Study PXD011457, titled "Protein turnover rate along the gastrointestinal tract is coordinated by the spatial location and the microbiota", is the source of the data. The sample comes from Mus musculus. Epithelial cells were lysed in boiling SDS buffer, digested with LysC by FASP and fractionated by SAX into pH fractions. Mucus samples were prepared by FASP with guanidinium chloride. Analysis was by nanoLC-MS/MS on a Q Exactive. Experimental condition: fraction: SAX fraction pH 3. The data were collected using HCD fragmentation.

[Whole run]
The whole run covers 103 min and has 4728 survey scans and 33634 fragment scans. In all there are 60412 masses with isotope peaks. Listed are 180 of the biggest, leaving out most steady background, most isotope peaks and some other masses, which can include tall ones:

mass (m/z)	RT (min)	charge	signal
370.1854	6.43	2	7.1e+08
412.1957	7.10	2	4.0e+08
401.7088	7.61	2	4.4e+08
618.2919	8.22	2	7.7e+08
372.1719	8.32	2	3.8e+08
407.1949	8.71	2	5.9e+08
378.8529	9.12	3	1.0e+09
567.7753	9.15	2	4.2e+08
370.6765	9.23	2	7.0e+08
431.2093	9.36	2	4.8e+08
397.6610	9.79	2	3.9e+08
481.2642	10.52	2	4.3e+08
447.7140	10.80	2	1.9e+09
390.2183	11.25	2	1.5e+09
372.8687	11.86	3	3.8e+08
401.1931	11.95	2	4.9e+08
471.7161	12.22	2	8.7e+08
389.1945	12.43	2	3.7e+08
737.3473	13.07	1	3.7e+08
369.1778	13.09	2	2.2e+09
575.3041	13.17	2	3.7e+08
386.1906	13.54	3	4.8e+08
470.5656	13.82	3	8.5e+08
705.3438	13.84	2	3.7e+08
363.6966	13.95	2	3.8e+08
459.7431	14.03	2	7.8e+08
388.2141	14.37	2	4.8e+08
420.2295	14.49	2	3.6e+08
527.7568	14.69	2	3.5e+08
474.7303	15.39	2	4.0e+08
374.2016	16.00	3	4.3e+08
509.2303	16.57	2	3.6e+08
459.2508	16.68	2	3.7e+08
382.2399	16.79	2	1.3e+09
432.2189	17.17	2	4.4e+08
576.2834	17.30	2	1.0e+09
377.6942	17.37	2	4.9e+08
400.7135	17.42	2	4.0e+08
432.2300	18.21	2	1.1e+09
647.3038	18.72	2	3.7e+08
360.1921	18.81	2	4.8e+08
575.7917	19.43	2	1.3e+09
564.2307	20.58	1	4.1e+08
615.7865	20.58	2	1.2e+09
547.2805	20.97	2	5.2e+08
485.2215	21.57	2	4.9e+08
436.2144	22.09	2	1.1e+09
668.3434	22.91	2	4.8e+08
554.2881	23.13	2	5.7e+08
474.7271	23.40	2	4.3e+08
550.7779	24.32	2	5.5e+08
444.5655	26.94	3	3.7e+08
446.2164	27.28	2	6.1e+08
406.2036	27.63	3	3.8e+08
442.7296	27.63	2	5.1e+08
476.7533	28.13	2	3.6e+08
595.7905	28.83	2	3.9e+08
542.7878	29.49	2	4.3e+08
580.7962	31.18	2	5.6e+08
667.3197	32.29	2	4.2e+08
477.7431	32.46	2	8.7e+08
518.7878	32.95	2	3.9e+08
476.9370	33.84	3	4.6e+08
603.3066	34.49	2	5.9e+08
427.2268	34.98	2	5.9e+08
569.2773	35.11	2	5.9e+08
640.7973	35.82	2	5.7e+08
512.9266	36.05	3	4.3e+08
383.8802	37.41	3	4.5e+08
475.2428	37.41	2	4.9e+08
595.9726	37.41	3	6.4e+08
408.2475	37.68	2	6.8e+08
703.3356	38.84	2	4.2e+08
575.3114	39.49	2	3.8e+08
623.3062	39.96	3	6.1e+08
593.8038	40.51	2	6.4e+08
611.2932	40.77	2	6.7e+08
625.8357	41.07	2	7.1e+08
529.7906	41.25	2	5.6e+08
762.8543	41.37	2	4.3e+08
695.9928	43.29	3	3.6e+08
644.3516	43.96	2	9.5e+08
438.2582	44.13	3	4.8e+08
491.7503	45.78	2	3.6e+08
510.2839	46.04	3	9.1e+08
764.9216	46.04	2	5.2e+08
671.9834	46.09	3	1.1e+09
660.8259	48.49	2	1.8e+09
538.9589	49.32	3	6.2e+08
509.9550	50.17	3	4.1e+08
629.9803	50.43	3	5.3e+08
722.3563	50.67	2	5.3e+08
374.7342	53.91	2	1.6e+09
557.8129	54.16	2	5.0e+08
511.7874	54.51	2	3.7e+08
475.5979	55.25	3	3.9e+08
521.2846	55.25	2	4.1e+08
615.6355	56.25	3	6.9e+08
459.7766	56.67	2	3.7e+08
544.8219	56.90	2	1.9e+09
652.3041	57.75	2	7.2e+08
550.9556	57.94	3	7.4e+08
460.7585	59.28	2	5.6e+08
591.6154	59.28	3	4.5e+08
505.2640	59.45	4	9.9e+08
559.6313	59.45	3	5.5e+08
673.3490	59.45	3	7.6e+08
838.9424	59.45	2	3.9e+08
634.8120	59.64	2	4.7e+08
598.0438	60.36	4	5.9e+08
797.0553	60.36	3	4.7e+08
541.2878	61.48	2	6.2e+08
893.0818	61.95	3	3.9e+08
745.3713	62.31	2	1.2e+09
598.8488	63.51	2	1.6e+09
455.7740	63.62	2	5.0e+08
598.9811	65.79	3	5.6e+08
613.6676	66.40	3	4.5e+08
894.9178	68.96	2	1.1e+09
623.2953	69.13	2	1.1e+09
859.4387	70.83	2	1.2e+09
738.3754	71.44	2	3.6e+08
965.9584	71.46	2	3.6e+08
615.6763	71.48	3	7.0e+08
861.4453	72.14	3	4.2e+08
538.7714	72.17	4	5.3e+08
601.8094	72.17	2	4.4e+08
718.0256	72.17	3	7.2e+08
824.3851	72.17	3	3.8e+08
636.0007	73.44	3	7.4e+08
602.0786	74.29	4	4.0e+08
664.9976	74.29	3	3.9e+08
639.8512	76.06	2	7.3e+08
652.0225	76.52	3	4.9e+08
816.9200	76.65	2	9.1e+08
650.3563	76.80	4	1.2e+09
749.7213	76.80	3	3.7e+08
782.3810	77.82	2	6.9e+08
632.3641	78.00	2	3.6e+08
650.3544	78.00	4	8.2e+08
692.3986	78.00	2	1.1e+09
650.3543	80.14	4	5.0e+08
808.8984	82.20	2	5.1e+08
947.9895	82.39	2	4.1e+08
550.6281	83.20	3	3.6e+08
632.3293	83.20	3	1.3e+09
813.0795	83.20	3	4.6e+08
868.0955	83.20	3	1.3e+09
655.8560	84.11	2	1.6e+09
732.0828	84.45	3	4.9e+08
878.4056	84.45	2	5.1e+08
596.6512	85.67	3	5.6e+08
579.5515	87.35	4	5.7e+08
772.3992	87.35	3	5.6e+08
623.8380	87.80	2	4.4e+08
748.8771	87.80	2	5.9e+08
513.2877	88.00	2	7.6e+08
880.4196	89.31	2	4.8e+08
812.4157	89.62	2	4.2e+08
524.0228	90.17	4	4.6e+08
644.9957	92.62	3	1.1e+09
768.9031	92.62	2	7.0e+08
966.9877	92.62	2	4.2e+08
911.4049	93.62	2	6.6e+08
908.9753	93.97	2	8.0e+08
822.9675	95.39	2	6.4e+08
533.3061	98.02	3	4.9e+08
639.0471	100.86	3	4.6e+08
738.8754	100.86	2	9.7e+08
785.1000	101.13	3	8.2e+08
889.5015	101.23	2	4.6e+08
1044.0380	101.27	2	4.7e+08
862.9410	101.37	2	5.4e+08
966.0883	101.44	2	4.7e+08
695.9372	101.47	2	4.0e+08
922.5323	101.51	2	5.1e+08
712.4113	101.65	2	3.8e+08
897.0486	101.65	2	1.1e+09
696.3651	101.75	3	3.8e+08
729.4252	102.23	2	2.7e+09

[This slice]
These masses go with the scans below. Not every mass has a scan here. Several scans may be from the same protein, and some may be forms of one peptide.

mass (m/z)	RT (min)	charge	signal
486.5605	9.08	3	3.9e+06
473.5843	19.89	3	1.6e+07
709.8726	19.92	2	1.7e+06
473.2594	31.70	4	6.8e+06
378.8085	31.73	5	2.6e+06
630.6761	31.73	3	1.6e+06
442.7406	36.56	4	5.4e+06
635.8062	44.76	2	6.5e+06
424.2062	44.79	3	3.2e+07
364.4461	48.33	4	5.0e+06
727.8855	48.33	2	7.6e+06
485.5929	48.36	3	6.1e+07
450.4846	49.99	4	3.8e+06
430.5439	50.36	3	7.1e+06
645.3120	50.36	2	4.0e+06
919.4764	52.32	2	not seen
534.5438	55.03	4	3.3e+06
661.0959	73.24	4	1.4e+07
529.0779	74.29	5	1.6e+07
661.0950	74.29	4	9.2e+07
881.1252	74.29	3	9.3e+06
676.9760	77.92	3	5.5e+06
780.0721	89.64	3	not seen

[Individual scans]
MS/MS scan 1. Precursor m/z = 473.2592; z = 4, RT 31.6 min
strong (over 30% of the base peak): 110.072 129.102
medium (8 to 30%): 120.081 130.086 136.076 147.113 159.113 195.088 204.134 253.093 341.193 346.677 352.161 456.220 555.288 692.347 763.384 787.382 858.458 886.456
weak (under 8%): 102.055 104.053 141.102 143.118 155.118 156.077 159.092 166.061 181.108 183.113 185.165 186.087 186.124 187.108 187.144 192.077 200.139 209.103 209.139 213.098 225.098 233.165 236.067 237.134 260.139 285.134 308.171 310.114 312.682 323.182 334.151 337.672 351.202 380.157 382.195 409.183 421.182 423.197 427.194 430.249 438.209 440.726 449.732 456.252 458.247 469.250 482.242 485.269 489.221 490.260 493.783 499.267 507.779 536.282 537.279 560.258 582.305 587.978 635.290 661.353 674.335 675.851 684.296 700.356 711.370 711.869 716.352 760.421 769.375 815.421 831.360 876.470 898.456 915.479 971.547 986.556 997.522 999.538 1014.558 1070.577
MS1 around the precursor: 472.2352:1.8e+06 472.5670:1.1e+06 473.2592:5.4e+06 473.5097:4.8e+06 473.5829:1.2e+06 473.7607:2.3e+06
Putative IDs:
  KANIRNMSVIAHVDHGK (prob. 99%)
Protein: Elongation factor 2 (Eef2, P58252)
Labelled peaks: y1 = 147.113, y2 = 204.134, y3 = 341.193, y4 = 456.220, y5 = 555.288, y6 = 692.347, y6 2+ = 346.677, y7 = 763.384, y7 2+ = 382.195, y8 = 876.470, y16 3+ = 587.978, b2 = 200.139, b8 = 915.479, b8 2+ = 458.247, b9 = 1014.558, b9 2+ = 507.779, y1-H2O = 129.102, y1-NH3 = 130.086, y2-H2O = 186.124, y2-NH3 = 187.108, y3-H2O = 323.182, y4-H2O = 438.209, y5-H2O = 537.279, y6-H2O = 674.335, y6-H2O 2+ = 337.672, y8-H2O = 858.458, b2-NH3 = 183.113, b8-NH3 = 898.456, b8-NH3 2+ = 449.732, b9-NH3 = 997.522, b9-NH3 2+ = 499.267, a9 = 986.556, internal AH-CO = 181.108, internal AN = 186.087, internal HG = 195.088, internal AH = 209.103, internal HV-CO = 209.139, internal DH-CO = 225.098, internal HV = 237.134, internal DH = 253.093, internal AHV = 308.171, internal DHG = 310.114, internal HVD = 352.161, internal VDHG = 409.183, internal AHVD = 423.197, internal RNMS = 489.221, imm(M) = 104.053, imm(H) = 110.072

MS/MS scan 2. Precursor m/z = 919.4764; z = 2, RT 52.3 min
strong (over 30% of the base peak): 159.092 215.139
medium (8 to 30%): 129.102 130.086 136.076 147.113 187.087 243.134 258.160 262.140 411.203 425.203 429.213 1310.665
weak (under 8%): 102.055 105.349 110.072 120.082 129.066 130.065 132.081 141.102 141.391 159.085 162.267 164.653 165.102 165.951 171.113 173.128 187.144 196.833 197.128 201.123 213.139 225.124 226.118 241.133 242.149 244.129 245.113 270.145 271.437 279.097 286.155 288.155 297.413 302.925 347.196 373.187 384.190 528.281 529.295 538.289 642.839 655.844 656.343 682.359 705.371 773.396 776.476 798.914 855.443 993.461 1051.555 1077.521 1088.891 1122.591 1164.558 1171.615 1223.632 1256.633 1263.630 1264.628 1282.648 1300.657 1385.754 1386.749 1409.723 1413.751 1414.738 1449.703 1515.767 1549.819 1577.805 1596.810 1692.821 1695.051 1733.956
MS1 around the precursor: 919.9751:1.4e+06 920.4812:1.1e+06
Putative IDs:
  EIWVSTAARNATIYDK (prob. 99%)
Protein: Phospholipase D1 (Pld1, Q9Z280)
Labelled peaks: y1 = 147.113, y2 = 262.140, y3 = 425.203, y4 = 538.289, y9 = 1051.555, y10 = 1122.591, y11 = 1223.632, y12 = 1310.665, y12 2+ = 655.844, y13 = 1409.723, y13 2+ = 705.371, b2 = 243.134, b3 = 429.213, b4 = 528.281, b12 = 1300.657, b13 = 1413.751, y1-H2O = 129.102, y1-NH3 = 130.086, y2-H2O = 244.129, y2-NH3 = 245.113, y14-H2O = 1577.805, b2-H2O = 225.124, b3-H2O = 411.203, b12-H2O = 1282.648, a1 = 102.055, a2 = 215.139, a13 = 1385.754, internal WV-CO = 258.160, internal VST-H2O = 270.145, internal YD = 279.097, internal WV = 286.155, internal VST = 288.155, internal WVS = 373.187, imm(Y) = 136.076, imm(W) = 159.092, y12 2+ 13C = 656.343, a13 13C = 1386.749

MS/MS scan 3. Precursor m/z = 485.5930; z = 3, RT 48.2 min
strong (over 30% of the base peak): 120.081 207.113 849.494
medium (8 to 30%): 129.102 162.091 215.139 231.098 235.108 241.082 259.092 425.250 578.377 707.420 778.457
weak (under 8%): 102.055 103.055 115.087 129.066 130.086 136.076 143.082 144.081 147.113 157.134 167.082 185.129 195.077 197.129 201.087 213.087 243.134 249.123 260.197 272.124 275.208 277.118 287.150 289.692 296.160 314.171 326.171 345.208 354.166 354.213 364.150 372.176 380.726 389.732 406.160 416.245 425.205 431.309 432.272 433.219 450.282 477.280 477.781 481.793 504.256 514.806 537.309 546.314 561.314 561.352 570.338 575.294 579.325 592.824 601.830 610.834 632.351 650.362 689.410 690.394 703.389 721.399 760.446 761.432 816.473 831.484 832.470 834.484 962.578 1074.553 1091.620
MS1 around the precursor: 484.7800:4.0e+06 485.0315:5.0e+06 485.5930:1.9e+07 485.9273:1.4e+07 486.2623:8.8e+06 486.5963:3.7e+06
Putative IDs:
  SFEEIAAEFRKK (prob. 99%)
Protein: Solute carrier family 2, facilitated glucose transporter member 2 (Slc2a2, P14246)
Labelled peaks: y1 = 147.113, y2 = 275.208, y3 = 431.309, y4 = 578.377, y4 2+ = 289.692, y5 = 707.420, y5 2+ = 354.213, y6 = 778.457, y6 2+ = 389.732, y7 = 849.494, y7 2+ = 425.250, y8 = 962.578, y8 2+ = 481.793, y9 = 1091.620, y9 2+ = 546.314, y10 2+ = 610.834, b2 = 235.108, b3 = 364.150, y1-H2O = 129.102, y1-NH3 = 130.086, y4-NH3 = 561.352, y5-H2O = 689.410, y5-NH3 = 690.394, y5-H2O 2+ = 345.208, y6-H2O = 760.446, y6-NH3 = 761.432, y6-H2O 2+ = 380.726, y7-H2O = 831.484, y7-NH3 = 832.470, y7-H2O 2+ = 416.245, y9-H2O 2+ = 537.309, y10-H2O 2+ = 601.830, a2 = 207.113, internal AA-CO = 115.087, internal AA = 143.082, internal IA-CO = 157.134, internal IA = 185.129, internal AE = 201.087, internal EI-CO = 215.139, internal EE-CO = 231.098, internal EE-H2O = 241.082, internal EI = 243.134, internal FE-CO = 249.123, internal EE = 259.092, internal AAE = 272.124, internal FE = 277.118, internal EIA-H2O = 296.160, internal EIA = 314.171, internal EEI-H2O = 354.166, internal EEI = 372.176, internal FEE = 406.160, internal FRK = 432.272, internal EFR = 433.219, internal AEFR = 504.256, internal EFRK = 561.314, imm(E) = 102.055, imm(F) = 120.081

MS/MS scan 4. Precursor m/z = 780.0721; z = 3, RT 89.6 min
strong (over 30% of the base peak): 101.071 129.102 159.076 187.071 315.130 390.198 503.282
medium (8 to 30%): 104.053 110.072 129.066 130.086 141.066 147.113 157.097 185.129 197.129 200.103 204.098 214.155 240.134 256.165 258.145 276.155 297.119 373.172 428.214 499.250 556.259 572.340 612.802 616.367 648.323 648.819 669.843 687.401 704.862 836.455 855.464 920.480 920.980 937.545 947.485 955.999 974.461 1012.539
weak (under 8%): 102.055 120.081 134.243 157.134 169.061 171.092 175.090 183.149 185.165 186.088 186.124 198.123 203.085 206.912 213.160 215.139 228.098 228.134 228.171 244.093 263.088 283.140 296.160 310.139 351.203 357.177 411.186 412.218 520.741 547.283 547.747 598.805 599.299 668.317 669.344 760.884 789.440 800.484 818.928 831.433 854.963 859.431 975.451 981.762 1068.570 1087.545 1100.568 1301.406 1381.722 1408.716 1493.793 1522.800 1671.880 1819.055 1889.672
Putative IDs:
  DAQIAMMQQRIDHLALLNEK (prob. 99%)
Protein: Nuclear mitotic apparatus protein 1 (Numa1, E9Q7G0)
Labelled peaks: y1 = 147.113, y2 = 276.155, y3 = 390.198, y4 = 503.282, y5 = 616.367, y6 = 687.401, y7 = 800.484, y8 = 937.545, y13 2+ = 789.440, y14 2+ = 854.963, y15 2+ = 920.480, y16 2+ = 955.999, y17 2+ = 1012.539, b2 = 187.071, b3 = 315.130, b4 = 428.214, b5 = 499.250, y1-H2O = 129.102, y1-NH3 = 130.086, y2-H2O = 258.145, y3-NH3 = 373.172, y16-NH3 2+ = 947.485, b2-H2O = 169.061, b3-H2O = 297.119, b4-NH3 = 411.186, b19-H2O 2+ = 1087.545, a2 = 159.076, internal IA-CO = 157.134, internal AM-CO = 175.090, internal IA = 185.129, internal AQ = 200.103, internal AM = 203.085, internal LN = 228.134, internal NE = 244.093, internal MM = 263.088, internal LNE = 357.177, imm(Q) = 101.071, imm(E) = 102.055, imm(M) = 104.053, imm(H) = 110.072, y15 2+ 13C = 920.980

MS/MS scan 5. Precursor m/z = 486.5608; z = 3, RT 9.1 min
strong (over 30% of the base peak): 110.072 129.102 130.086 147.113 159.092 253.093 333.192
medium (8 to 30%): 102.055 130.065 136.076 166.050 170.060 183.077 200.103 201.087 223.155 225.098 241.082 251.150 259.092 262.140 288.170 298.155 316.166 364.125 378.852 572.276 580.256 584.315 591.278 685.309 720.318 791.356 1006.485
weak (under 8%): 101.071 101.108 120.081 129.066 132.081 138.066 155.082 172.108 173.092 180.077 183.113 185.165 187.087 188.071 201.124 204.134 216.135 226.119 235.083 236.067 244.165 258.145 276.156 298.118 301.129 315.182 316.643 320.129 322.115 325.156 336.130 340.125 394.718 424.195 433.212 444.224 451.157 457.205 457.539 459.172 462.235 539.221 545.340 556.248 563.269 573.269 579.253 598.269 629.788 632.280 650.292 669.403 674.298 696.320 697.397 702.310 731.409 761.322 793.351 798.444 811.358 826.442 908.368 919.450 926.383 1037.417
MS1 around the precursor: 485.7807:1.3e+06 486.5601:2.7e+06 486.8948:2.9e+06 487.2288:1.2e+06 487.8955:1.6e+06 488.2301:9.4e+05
Putative IDs:
  AQDHSKAEEEWK (prob. 99%)
Protein: Nuclear mitotic apparatus protein 1 (Numa1, E9Q7G0)
Labelled peaks: y1 = 147.113, y2 = 333.192, y3 = 462.235, y4 = 591.278, y5 = 720.318, y6 = 791.356, y7 = 919.450, y8 = 1006.485, y9 2+ = 572.276, y10 2+ = 629.788, b2 = 200.103, b5 = 539.221, y1-H2O = 129.102, y1-NH3 = 130.086, y2-H2O = 315.182, y2-NH3 = 316.166, y3-H2O = 444.224, y4-H2O = 573.269, y5-H2O = 702.310, y9-H2O 2+ = 563.269, y11-NH3 2+ = 685.309, b2-NH3 = 183.077, b6-NH3 = 650.292, b6-H2O 2+ = 325.156, a2 = 172.108, internal AE-CO = 173.092, internal AE = 201.087, internal SK = 216.135, internal HS = 225.098, internal EE-H2O = 241.082, internal DH = 253.093, internal EE = 259.092, internal DHS-H2O = 322.115, internal DHS = 340.125, internal AEEE = 459.172, imm(Q) = 101.071, imm(K) = 101.108, imm(E) = 102.055, imm(H) = 110.072, imm(W) = 159.092

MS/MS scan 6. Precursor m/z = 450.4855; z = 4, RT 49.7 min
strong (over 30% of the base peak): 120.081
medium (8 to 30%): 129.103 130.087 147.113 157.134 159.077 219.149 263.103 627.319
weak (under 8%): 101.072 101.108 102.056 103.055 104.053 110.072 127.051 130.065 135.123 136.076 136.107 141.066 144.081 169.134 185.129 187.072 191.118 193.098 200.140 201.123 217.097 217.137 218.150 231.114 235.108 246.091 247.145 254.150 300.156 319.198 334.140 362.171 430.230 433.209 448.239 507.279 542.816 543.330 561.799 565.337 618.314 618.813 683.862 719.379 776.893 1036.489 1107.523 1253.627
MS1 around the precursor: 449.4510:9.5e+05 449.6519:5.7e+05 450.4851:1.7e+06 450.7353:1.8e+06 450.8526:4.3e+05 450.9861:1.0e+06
Putative IDs:
  VFDAIMNFRKEETAK (prob. 99%)
Protein: Elongation factor 2 (Eef2, P58252)
Labelled peaks: y1 = 147.113, y2 = 218.150, y3 = 319.198, y4 = 448.239, y9 2+ = 561.799, y10 = 1253.627, y10 2+ = 627.319, y11 2+ = 683.862, y12 2+ = 719.379, y13 2+ = 776.893, b2 = 247.145, b3 = 362.171, b4 = 433.209, y1-H2O = 129.103, y1-NH3 = 130.087, y2-H2O = 200.140, y2-NH3 = 201.123, y4-H2O = 430.230, y10-H2O 2+ = 618.314, a2 = 219.149, internal AI-CO = 157.134, internal DA-CO = 159.077, internal AI = 185.129, internal DA = 187.072, internal FD-CO = 235.108, internal MN = 246.091, internal FD = 263.103, internal DAI = 300.156, internal FDA = 334.140, imm(K) = 101.108, imm(E) = 102.056, imm(M) = 104.053, imm(F) = 120.081, y10-H2O 2+ 13C = 618.813

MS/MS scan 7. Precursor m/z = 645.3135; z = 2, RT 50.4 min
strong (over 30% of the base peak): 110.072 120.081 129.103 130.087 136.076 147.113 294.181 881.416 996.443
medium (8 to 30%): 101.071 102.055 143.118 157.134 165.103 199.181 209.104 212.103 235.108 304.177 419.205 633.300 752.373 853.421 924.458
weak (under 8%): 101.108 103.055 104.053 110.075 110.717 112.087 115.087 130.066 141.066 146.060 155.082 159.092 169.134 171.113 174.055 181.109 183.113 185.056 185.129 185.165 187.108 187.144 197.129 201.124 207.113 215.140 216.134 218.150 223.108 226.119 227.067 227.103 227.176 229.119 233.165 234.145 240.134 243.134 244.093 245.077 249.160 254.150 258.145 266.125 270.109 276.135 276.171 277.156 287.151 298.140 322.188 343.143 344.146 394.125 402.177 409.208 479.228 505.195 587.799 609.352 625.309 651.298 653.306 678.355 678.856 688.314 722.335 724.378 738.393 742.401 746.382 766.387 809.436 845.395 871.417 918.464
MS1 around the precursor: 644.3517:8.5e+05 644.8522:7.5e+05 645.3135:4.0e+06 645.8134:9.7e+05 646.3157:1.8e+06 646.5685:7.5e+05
Putative IDs:
  DFRYAVEDFK (prob. 99%)
Protein: Amino acid transporter heavy chain SLC3A1 (Slc3a1, Q91WV7)
Labelled peaks: y1 = 147.113, y2 = 294.181, y3 = 409.208, y7 = 871.417, y9 2+ = 587.799, b3 = 419.205, b5 = 653.306, b6 = 752.373, b7 = 881.416, b8 = 996.443, y1-H2O = 129.103, y1-NH3 = 130.087, y2-H2O = 276.171, y2-NH3 = 277.156, b3-NH3 = 402.177, a2 = 235.108, a5 = 625.309, a6 = 724.378, a7 = 853.421, internal AV-CO = 143.118, internal AV = 171.113, internal VE-CO = 201.124, internal ED-H2O = 227.067, internal VE = 229.119, internal ED = 245.077, internal FR = 304.177, internal VED = 344.146, imm(K) = 101.108, imm(E) = 102.055, imm(R-NH3) = 112.087, imm(F) = 120.081, imm(Y) = 136.076

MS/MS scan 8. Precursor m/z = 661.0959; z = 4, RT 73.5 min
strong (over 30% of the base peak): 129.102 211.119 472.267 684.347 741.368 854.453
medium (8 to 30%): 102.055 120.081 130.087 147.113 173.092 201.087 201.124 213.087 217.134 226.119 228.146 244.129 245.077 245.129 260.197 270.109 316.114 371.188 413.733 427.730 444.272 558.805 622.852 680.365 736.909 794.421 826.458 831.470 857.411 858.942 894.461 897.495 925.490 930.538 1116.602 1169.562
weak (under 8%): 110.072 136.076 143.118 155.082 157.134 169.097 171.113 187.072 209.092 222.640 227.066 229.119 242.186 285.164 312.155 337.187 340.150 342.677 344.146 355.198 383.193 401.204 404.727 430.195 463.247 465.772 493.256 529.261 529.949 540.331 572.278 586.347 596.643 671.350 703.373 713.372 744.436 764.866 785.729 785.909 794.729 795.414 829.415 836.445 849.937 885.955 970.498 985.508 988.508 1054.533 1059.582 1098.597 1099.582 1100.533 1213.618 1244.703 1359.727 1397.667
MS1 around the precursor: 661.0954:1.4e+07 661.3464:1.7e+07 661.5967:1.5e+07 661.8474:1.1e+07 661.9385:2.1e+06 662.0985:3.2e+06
Putative IDs:
  ARPFPDGLAEDIDKGEVSARQELK (prob. 99%)
Protein: Elongation factor 2 (Eef2, P58252)
Labelled peaks: y1 = 147.113, y2 = 260.197, y6 = 744.436, y7 = 831.470, y8 = 930.538, y8 2+ = 465.772, y9 = 1059.582, y10 = 1116.602, y10 2+ = 558.805, y11 = 1244.703, y11 2+ = 622.852, y12 = 1359.727, y12 2+ = 680.365, y13 2+ = 736.909, y14 2+ = 794.421, y14 3+ = 529.949, y15 2+ = 858.942, y16 2+ = 894.461, y16 3+ = 596.643, b2 = 228.146, b4 = 472.267, b5 2+ = 285.164, b6 = 684.347, b6 2+ = 342.677, b7 = 741.368, b7 2+ = 371.188, b8 = 854.453, b8 2+ = 427.730, b9 = 925.490, b9 2+ = 463.247, b10 = 1054.533, b11 = 1169.562, b13 = 1397.667, b22 3+ = 794.729, y1-H2O = 129.102, y1-NH3 = 130.087, y2-H2O = 242.186, y10-H2O = 1098.597, y10-NH3 = 1099.582, y14-NH3 2+ = 785.909, y15-H2O 2+ = 849.937, y16-NH3 2+ = 885.955, b2-NH3 = 211.119, b8-H2O = 836.445, a4 = 444.272, a7 = 713.372, a8 = 826.458, a9 = 897.495, internal GL-CO = 143.118, internal GL = 171.113, internal AE-CO = 173.092, internal GE = 187.072, internal AE = 201.087, internal DI-CO = 201.124, internal PD = 213.087, internal PF-CO = 217.134, internal ED-H2O = 227.066, internal DI = 229.119, internal DK = 244.129, internal ED = 245.077, internal PF = 245.129, internal PDG = 270.109, internal AED = 316.114, internal DID = 344.146, internal PDGL = 383.193, internal DKGE = 430.195, imm(E) = 102.055, imm(F) = 120.081

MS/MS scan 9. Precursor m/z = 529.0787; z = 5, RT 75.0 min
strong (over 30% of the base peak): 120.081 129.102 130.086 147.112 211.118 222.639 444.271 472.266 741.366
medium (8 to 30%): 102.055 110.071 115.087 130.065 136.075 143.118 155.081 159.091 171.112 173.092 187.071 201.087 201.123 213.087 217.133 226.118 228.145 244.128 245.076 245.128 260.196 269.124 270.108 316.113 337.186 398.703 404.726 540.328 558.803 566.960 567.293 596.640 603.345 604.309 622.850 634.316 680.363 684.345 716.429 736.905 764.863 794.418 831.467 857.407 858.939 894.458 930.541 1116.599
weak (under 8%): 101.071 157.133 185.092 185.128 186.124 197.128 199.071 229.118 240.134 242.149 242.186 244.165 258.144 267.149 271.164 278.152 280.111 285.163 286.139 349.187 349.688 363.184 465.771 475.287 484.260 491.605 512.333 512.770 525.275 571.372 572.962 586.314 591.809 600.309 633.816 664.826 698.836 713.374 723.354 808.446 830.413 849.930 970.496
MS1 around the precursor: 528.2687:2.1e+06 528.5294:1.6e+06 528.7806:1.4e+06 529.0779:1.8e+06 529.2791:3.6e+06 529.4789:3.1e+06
Same neutral mass as scan 8, at another charge. Recurring here: that scan's y10 2+, y11 2+, y12 2+, y13 2+, y14 2+, y15 2+, y16 2+ and y16 3+.
Putative IDs:
  ARPFPDGLAEDIDKGEVSARQELK (prob. 99%)
Protein: Elongation factor 2 (Eef2, P58252)
Labelled peaks: y1 = 147.112, y2 = 260.196, y7 = 831.467, y8 = 930.541, y8 2+ = 465.771, y10 = 1116.599, y10 2+ = 558.803, y11 2+ = 622.850, y12 2+ = 680.363, y13 2+ = 736.905, y13 3+ = 491.605, y14 2+ = 794.418, y15 2+ = 858.939, y15 3+ = 572.962, y16 2+ = 894.458, y16 3+ = 596.640, b2 = 228.145, b4 = 472.266, b5 2+ = 285.163, b6 = 684.345, b7 = 741.366, y1-H2O = 129.102, y1-NH3 = 130.086, y2-H2O = 242.186, y15-H2O 2+ = 849.930, y18-H2O 2+ = 970.496, b2-NH3 = 211.118, b7-H2O = 723.354, a4 = 444.271, a7 = 713.374, internal GL-CO = 143.118, internal LA-CO = 157.133, internal GL = 171.112, internal AE-CO = 173.092, internal PD-CO = 185.092, internal LA = 185.128, internal KG = 186.124, internal GE = 187.071, internal AE = 201.087, internal DI-CO = 201.123, internal PD = 213.087, internal PF-CO = 217.133, internal DI = 229.118, internal VSA-H2O = 240.134, internal GLA = 242.149, internal DK = 244.128, internal ED = 245.076, internal PF = 245.128, internal VSA = 258.144, internal PDG = 270.108, internal DGL = 286.139, internal AED = 316.113, imm(Q) = 101.071, imm(E) = 102.055, imm(F) = 120.081

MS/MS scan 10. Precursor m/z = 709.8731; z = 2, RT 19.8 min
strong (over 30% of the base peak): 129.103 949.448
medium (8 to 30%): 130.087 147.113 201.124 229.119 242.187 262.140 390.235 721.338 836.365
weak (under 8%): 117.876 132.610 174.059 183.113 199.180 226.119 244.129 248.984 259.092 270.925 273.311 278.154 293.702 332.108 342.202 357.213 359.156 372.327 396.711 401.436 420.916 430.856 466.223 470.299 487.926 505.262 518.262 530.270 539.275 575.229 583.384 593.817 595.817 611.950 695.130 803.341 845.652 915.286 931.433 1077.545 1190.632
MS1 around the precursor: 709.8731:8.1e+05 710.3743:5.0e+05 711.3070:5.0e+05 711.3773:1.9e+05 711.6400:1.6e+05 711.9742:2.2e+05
Putative IDs:
  LDIKLDSEDKDK (prob. 99%)
Protein: Elongation factor 2 (Eef2, P58252)
Labelled peaks: y1 = 147.113, y2 = 262.140, y3 = 390.235, y4 = 505.262, y6 = 721.338, y7 = 836.365, y8 = 949.448, y9 = 1077.545, y9 2+ = 539.275, y10 = 1190.632, y10 2+ = 595.817, b2 = 229.119, b3 = 342.202, b4 = 470.299, b5 = 583.384, y1-H2O = 129.103, y1-NH3 = 130.087, y2-H2O = 244.129, y8-H2O = 931.433, y8-H2O 2+ = 466.223, y9-H2O 2+ = 530.270, a2 = 201.124, internal IK = 242.187, internal DSE = 332.108, internal DIK = 357.213, internal DKD = 359.156

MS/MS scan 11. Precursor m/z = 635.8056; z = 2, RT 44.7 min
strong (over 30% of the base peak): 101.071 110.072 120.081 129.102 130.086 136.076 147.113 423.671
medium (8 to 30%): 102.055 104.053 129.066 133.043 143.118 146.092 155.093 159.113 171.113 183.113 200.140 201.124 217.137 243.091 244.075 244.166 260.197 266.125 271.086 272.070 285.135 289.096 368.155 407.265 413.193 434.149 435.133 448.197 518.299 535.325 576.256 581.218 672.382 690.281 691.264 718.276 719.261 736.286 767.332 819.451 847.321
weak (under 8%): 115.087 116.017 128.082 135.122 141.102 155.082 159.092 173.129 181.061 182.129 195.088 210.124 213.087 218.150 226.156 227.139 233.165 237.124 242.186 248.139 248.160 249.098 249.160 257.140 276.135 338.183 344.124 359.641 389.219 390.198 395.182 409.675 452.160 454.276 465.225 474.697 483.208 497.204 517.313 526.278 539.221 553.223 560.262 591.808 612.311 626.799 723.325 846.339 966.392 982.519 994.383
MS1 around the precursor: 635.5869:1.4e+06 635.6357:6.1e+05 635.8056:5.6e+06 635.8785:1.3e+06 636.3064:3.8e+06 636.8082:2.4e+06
Putative IDs:
  QC(+57.02)YFHQFLK (prob. 99%)
Protein: Amino acid transporter heavy chain SLC3A1 (Slc3a1, Q91WV7)
Labelled peaks: y1 = 147.113, y2 = 260.197, y3 = 407.265, y4 = 535.325, y5 = 672.382, y6 = 819.451, y7 = 982.519, b2 = 289.096, b3 = 452.160, b5 = 736.286, y1-H2O = 129.102, y1-NH3 = 130.086, y2-H2O = 242.186, y4-H2O = 517.313, y4-NH3 = 518.299, b2-H2O = 271.086, b2-NH3 = 272.070, b3-H2O = 434.149, b3-NH3 = 435.133, b4-H2O = 581.218, b5-H2O = 718.276, b5-NH3 = 719.261, b5-H2O 2+ = 359.641, b6-H2O = 846.339, b6-NH3 = 847.321, b6-H2O 2+ = 423.671, b7-NH3 = 994.383, b7-H2O 2+ = 497.204, a1 = 101.071, parent-H2O 2+ = 626.799, internal QF-CO = 248.139, internal FH-CO = 257.140, internal HQ = 266.125, internal QF = 276.135, internal FH = 285.135, internal QFL = 389.219, internal FHQ = 413.193, internal YFH = 448.197, internal HQFL = 526.278, internal FHQF = 560.262, internal YFHQ = 576.256, imm(H) = 110.072, imm(F) = 120.081, imm(C(cam)) = 133.043, imm(Y) = 136.076

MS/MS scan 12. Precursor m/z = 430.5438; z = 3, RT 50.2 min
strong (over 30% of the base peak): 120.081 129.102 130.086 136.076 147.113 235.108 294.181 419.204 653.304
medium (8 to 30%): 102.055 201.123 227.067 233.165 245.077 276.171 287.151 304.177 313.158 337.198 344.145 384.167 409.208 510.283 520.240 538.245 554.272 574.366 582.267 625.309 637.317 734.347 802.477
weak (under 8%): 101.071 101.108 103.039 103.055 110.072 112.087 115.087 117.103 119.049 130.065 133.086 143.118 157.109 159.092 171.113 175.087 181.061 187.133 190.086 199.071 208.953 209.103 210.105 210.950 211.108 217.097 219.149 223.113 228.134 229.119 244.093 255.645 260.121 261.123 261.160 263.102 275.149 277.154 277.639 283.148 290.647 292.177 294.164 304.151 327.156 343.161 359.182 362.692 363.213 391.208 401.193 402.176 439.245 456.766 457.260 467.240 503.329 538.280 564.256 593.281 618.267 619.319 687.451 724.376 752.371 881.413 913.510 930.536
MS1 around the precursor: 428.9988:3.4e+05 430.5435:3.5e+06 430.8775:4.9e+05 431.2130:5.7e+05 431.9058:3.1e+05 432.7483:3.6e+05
Same neutral mass as scan 7, at another charge and at about the same time. Recurring here: scan 7's b3, b5, b6, b7, y1, y2 and y3.
Putative IDs:
  DFRYAVEDFK (prob. 99%)
Protein: Amino acid transporter heavy chain SLC3A1 (Slc3a1, Q91WV7)
Labelled peaks: y1 = 147.113, y2 = 294.181, y3 = 409.208, y4 = 538.245, y5 = 637.317, b2 = 263.102, b3 = 419.204, b3 2+ = 210.105, b4 = 582.267, b5 = 653.304, b5 2+ = 327.156, b6 = 752.371, b7 = 881.413, y1-H2O = 129.102, y1-NH3 = 130.086, y2-H2O = 276.171, y2-NH3 = 277.154, y4-H2O = 520.240, b3-H2O = 401.193, b3-NH3 = 402.176, b4-H2O = 564.256, a2 = 235.108, a3 = 391.208, a4 = 554.272, a5 = 625.309, a6 = 724.376, internal AV-CO = 143.118, internal AV = 171.113, internal VE-CO = 201.123, internal VE-H2O = 211.108, internal ED-H2O = 227.067, internal VE = 229.119, internal ED = 245.077, internal FR = 304.177, internal VED = 344.145, internal FRY = 467.240, internal FRYA = 538.280, imm(K) = 101.108, imm(E) = 102.055, imm(R-NH3) = 112.087, imm(F) = 120.081, imm(Y) = 136.076

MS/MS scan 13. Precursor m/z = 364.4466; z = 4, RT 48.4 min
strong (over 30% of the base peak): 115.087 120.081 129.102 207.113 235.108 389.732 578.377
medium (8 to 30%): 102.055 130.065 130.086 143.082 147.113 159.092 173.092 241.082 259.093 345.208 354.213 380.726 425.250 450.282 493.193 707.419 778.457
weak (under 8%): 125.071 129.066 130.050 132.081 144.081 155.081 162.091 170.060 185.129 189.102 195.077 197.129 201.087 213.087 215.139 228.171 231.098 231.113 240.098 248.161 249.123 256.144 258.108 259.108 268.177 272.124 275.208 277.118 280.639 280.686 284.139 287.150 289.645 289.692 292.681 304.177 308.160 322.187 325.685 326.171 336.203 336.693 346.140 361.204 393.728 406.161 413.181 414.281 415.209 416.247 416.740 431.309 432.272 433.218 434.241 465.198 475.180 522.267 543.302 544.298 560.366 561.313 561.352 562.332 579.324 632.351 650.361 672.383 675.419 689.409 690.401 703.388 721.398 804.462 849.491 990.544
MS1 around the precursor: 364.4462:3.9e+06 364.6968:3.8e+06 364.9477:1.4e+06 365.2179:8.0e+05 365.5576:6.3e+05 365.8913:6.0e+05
The same neutral mass as scan 3, at another charge and at about the same time. Recurring here: scan 3's y4, y4 2+, y5, y5 2+, y6, y6 2+, y7 and y7 2+.
Putative IDs:
  SFEEIAAEFRKK (prob. 99%)
Protein: Solute carrier family 2, facilitated glucose transporter member 2 (Slc2a2, P14246)
Labelled peaks: y1 = 147.113, y2 = 275.208, y3 = 431.309, y4 = 578.377, y4 2+ = 289.692, y5 = 707.419, y5 2+ = 354.213, y6 = 778.457, y6 2+ = 389.732, y7 = 849.491, y7 2+ = 425.250, b2 = 235.108, b4 = 493.193, y1-H2O = 129.102, y1-NH3 = 130.086, y3-NH3 = 414.281, y4-H2O = 560.366, y4-NH3 = 561.352, y5-H2O = 689.409, y5-H2O 2+ = 345.208, y6-H2O 2+ = 380.726, y7-H2O 2+ = 416.247, y7-NH3 2+ = 416.740, b3-H2O = 346.140, b4-H2O = 475.180, a2 = 207.113, a4 = 465.198, internal AA-CO = 115.087, internal AA = 143.082, internal AE-CO = 173.092, internal IA = 185.129, internal AE = 201.087, internal EE-CO = 231.098, internal EE-H2O = 241.082, internal FE-CO = 249.123, internal EE = 259.093, internal FE-H2O = 259.108, internal AAE = 272.124, internal FE = 277.118, internal FR = 304.177, internal FEE = 406.161, internal EFR-H2O = 415.209, internal FRK = 432.272, internal EFR = 433.218, internal EFRK = 561.313, imm(E) = 102.055, imm(F) = 120.081

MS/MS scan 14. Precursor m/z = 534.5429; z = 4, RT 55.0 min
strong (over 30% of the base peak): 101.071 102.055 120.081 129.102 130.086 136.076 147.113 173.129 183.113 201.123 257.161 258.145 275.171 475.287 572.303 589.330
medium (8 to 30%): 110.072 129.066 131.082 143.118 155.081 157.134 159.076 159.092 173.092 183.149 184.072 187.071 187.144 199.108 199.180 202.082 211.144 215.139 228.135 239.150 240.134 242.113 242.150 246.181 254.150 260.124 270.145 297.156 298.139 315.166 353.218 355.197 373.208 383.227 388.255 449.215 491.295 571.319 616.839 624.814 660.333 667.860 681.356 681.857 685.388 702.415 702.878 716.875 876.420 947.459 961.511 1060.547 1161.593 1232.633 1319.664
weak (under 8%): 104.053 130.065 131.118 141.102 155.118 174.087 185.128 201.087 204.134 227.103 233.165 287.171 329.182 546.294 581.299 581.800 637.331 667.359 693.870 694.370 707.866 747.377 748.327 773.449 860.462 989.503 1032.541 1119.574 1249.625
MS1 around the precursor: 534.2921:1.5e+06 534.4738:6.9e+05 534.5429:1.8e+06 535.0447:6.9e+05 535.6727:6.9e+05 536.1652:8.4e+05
Putative IDs:
  ISATLKREFGEEALNSLQK at M+1 (prob. 99%)
Protein: ADP-ribose pyrophosphatase, mitochondrial (Nudt9, Q8BVU5)
Labelled peaks: y1 = 147.113, y2 = 275.171, y3 = 388.255, y4 = 475.287, y5 = 589.330, y6 = 702.415, y7 = 773.449, b2 = 201.123, b4 = 373.208, b11 2+ = 616.839, b12 2+ = 681.356, b13 2+ = 716.875, y1-H2O = 129.102, y1-NH3 = 130.086, y2-H2O = 257.161, y2-NH3 = 258.145, y5-H2O = 571.319, y5-NH3 = 572.303, y6-NH3 = 685.388, b2-H2O = 183.113, b3-H2O = 254.150, b4-H2O = 355.197, b13-H2O 2+ = 707.866, a2 = 173.129, internal SA-CO = 131.082, internal AT-H2O = 155.081, internal AL-CO = 157.134, internal SA = 159.076, internal AT = 173.092, internal NS-CO = 174.087, internal NS-H2O = 184.072, internal AL = 185.128, internal GE = 187.071, internal TL-CO = 187.144, internal EA = 201.087, internal NS = 202.082, internal TL = 215.139, internal LN = 228.135, internal SAT-H2O = 242.113, internal LQ = 242.150, internal SAT = 260.124, internal LNS-H2O = 297.156, internal LNS = 315.166, internal SLQ = 329.182, imm(Q) = 101.071, imm(E) = 102.055, imm(F) = 120.081, b12 2+ 13C = 681.857

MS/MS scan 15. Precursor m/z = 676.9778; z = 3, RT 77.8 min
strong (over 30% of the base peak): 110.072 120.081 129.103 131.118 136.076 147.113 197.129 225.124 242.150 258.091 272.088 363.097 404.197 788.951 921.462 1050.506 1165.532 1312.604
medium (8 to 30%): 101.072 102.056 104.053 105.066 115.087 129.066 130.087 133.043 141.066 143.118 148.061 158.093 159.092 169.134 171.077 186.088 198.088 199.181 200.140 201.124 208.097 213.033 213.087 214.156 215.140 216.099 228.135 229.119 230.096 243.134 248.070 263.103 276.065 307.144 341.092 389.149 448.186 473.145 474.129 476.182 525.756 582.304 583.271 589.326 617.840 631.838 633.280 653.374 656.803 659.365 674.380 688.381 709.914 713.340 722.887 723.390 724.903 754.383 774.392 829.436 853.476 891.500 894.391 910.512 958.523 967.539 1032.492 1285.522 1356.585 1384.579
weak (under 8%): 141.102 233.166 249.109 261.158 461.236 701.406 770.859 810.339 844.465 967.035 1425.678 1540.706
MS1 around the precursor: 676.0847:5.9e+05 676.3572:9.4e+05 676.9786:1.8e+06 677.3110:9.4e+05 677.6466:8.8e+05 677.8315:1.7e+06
Putative IDs:
  LQSC(+57.02)DLFDEFDRVPC(+57.02)K (prob. 99%)
Protein: Type 2 lactosamine alpha-2,3-sialyltransferase (St3gal6, Q8VIB3)
Labelled peaks: y1 = 147.113, y2 = 307.144, y3 = 404.197, y5 = 659.365, y6 = 774.392, y7 = 921.462, y7 2+ = 461.236, y8 = 1050.506, y8 2+ = 525.756, y9 = 1165.532, y9 2+ = 583.271, y10 = 1312.604, y10 2+ = 656.803, y11 = 1425.678, y11 2+ = 713.340, y12 = 1540.706, y12 2+ = 770.859, y14 2+ = 894.391, b2 = 242.150, y1-H2O = 129.103, y1-NH3 = 130.087, y8-H2O = 1032.492, b2-NH3 = 225.124, a2 = 214.156, internal SC(+57.02)D = 363.097, internal C(+57.02)DL = 389.149, internal SC(+57.02)DL = 476.182, imm(Q) = 101.072, imm(E) = 102.056, imm(F) = 120.081, imm(C(cam)) = 133.043

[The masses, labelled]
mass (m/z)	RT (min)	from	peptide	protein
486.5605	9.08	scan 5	AQDHSKAEEEWK	Numa1
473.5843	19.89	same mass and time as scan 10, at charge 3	LDIKLDSEDKDK	Eef2
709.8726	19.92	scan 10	LDIKLDSEDKDK	Eef2
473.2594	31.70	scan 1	KANIRNMSVIAHVDHGK	Eef2
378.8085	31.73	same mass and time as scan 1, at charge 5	KANIRNMSVIAHVDHGK	Eef2
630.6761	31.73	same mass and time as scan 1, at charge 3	KANIRNMSVIAHVDHGK	Eef2
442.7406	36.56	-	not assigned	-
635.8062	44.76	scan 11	QC(+57.02)YFHQFLK	Slc3a1
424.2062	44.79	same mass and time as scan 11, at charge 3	QC(+57.02)YFHQFLK	Slc3a1
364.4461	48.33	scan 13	SFEEIAAEFRKK	Slc2a2
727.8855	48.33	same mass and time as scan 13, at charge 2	SFEEIAAEFRKK	Slc2a2
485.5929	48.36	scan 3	SFEEIAAEFRKK	Slc2a2
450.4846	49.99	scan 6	VFDAIMNFRKEETAK	Eef2
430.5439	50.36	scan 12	DFRYAVEDFK	Slc3a1
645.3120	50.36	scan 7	DFRYAVEDFK	Slc3a1
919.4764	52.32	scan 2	EIWVSTAARNATIYDK	Pld1
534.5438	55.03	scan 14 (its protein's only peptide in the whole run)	ISATLKREFGEEALNSLQK at M+1	Nudt9 (rests on one peptide)
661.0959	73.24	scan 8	ARPFPDGLAEDIDKGEVSARQELK	Eef2
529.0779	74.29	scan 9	ARPFPDGLAEDIDKGEVSARQELK	Eef2
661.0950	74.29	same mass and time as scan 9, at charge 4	ARPFPDGLAEDIDKGEVSARQELK	Eef2
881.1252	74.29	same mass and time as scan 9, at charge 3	ARPFPDGLAEDIDKGEVSARQELK	Eef2
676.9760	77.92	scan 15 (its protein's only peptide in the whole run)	LQSC(+57.02)DLFDEFDRVPC(+57.02)K	St3gal6 (rests on one peptide)
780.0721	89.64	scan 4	DAQIAMMQQRIDHLALLNEK	Numa1

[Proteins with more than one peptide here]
- Scans 1, 6, 8, 9 and 10: 4 peptides of Elongation factor 2 (Eef2, P58252). These scans cover residues 16-32, 300-314, 319-330 and 606-629 of its 858 residues.
- Scans 4 and 5: 2 peptides of Nuclear mitotic apparatus protein 1 (Numa1, E9Q7G0). These scans cover residues 246-265 and 1195-1206 of its 2094 residues.
- Scans 7, 11 and 12: 2 peptides of Amino acid transporter heavy chain SLC3A1 (Slc3a1, Q91WV7). These scans cover residues 171-180 and 271-279 of its 685 residues.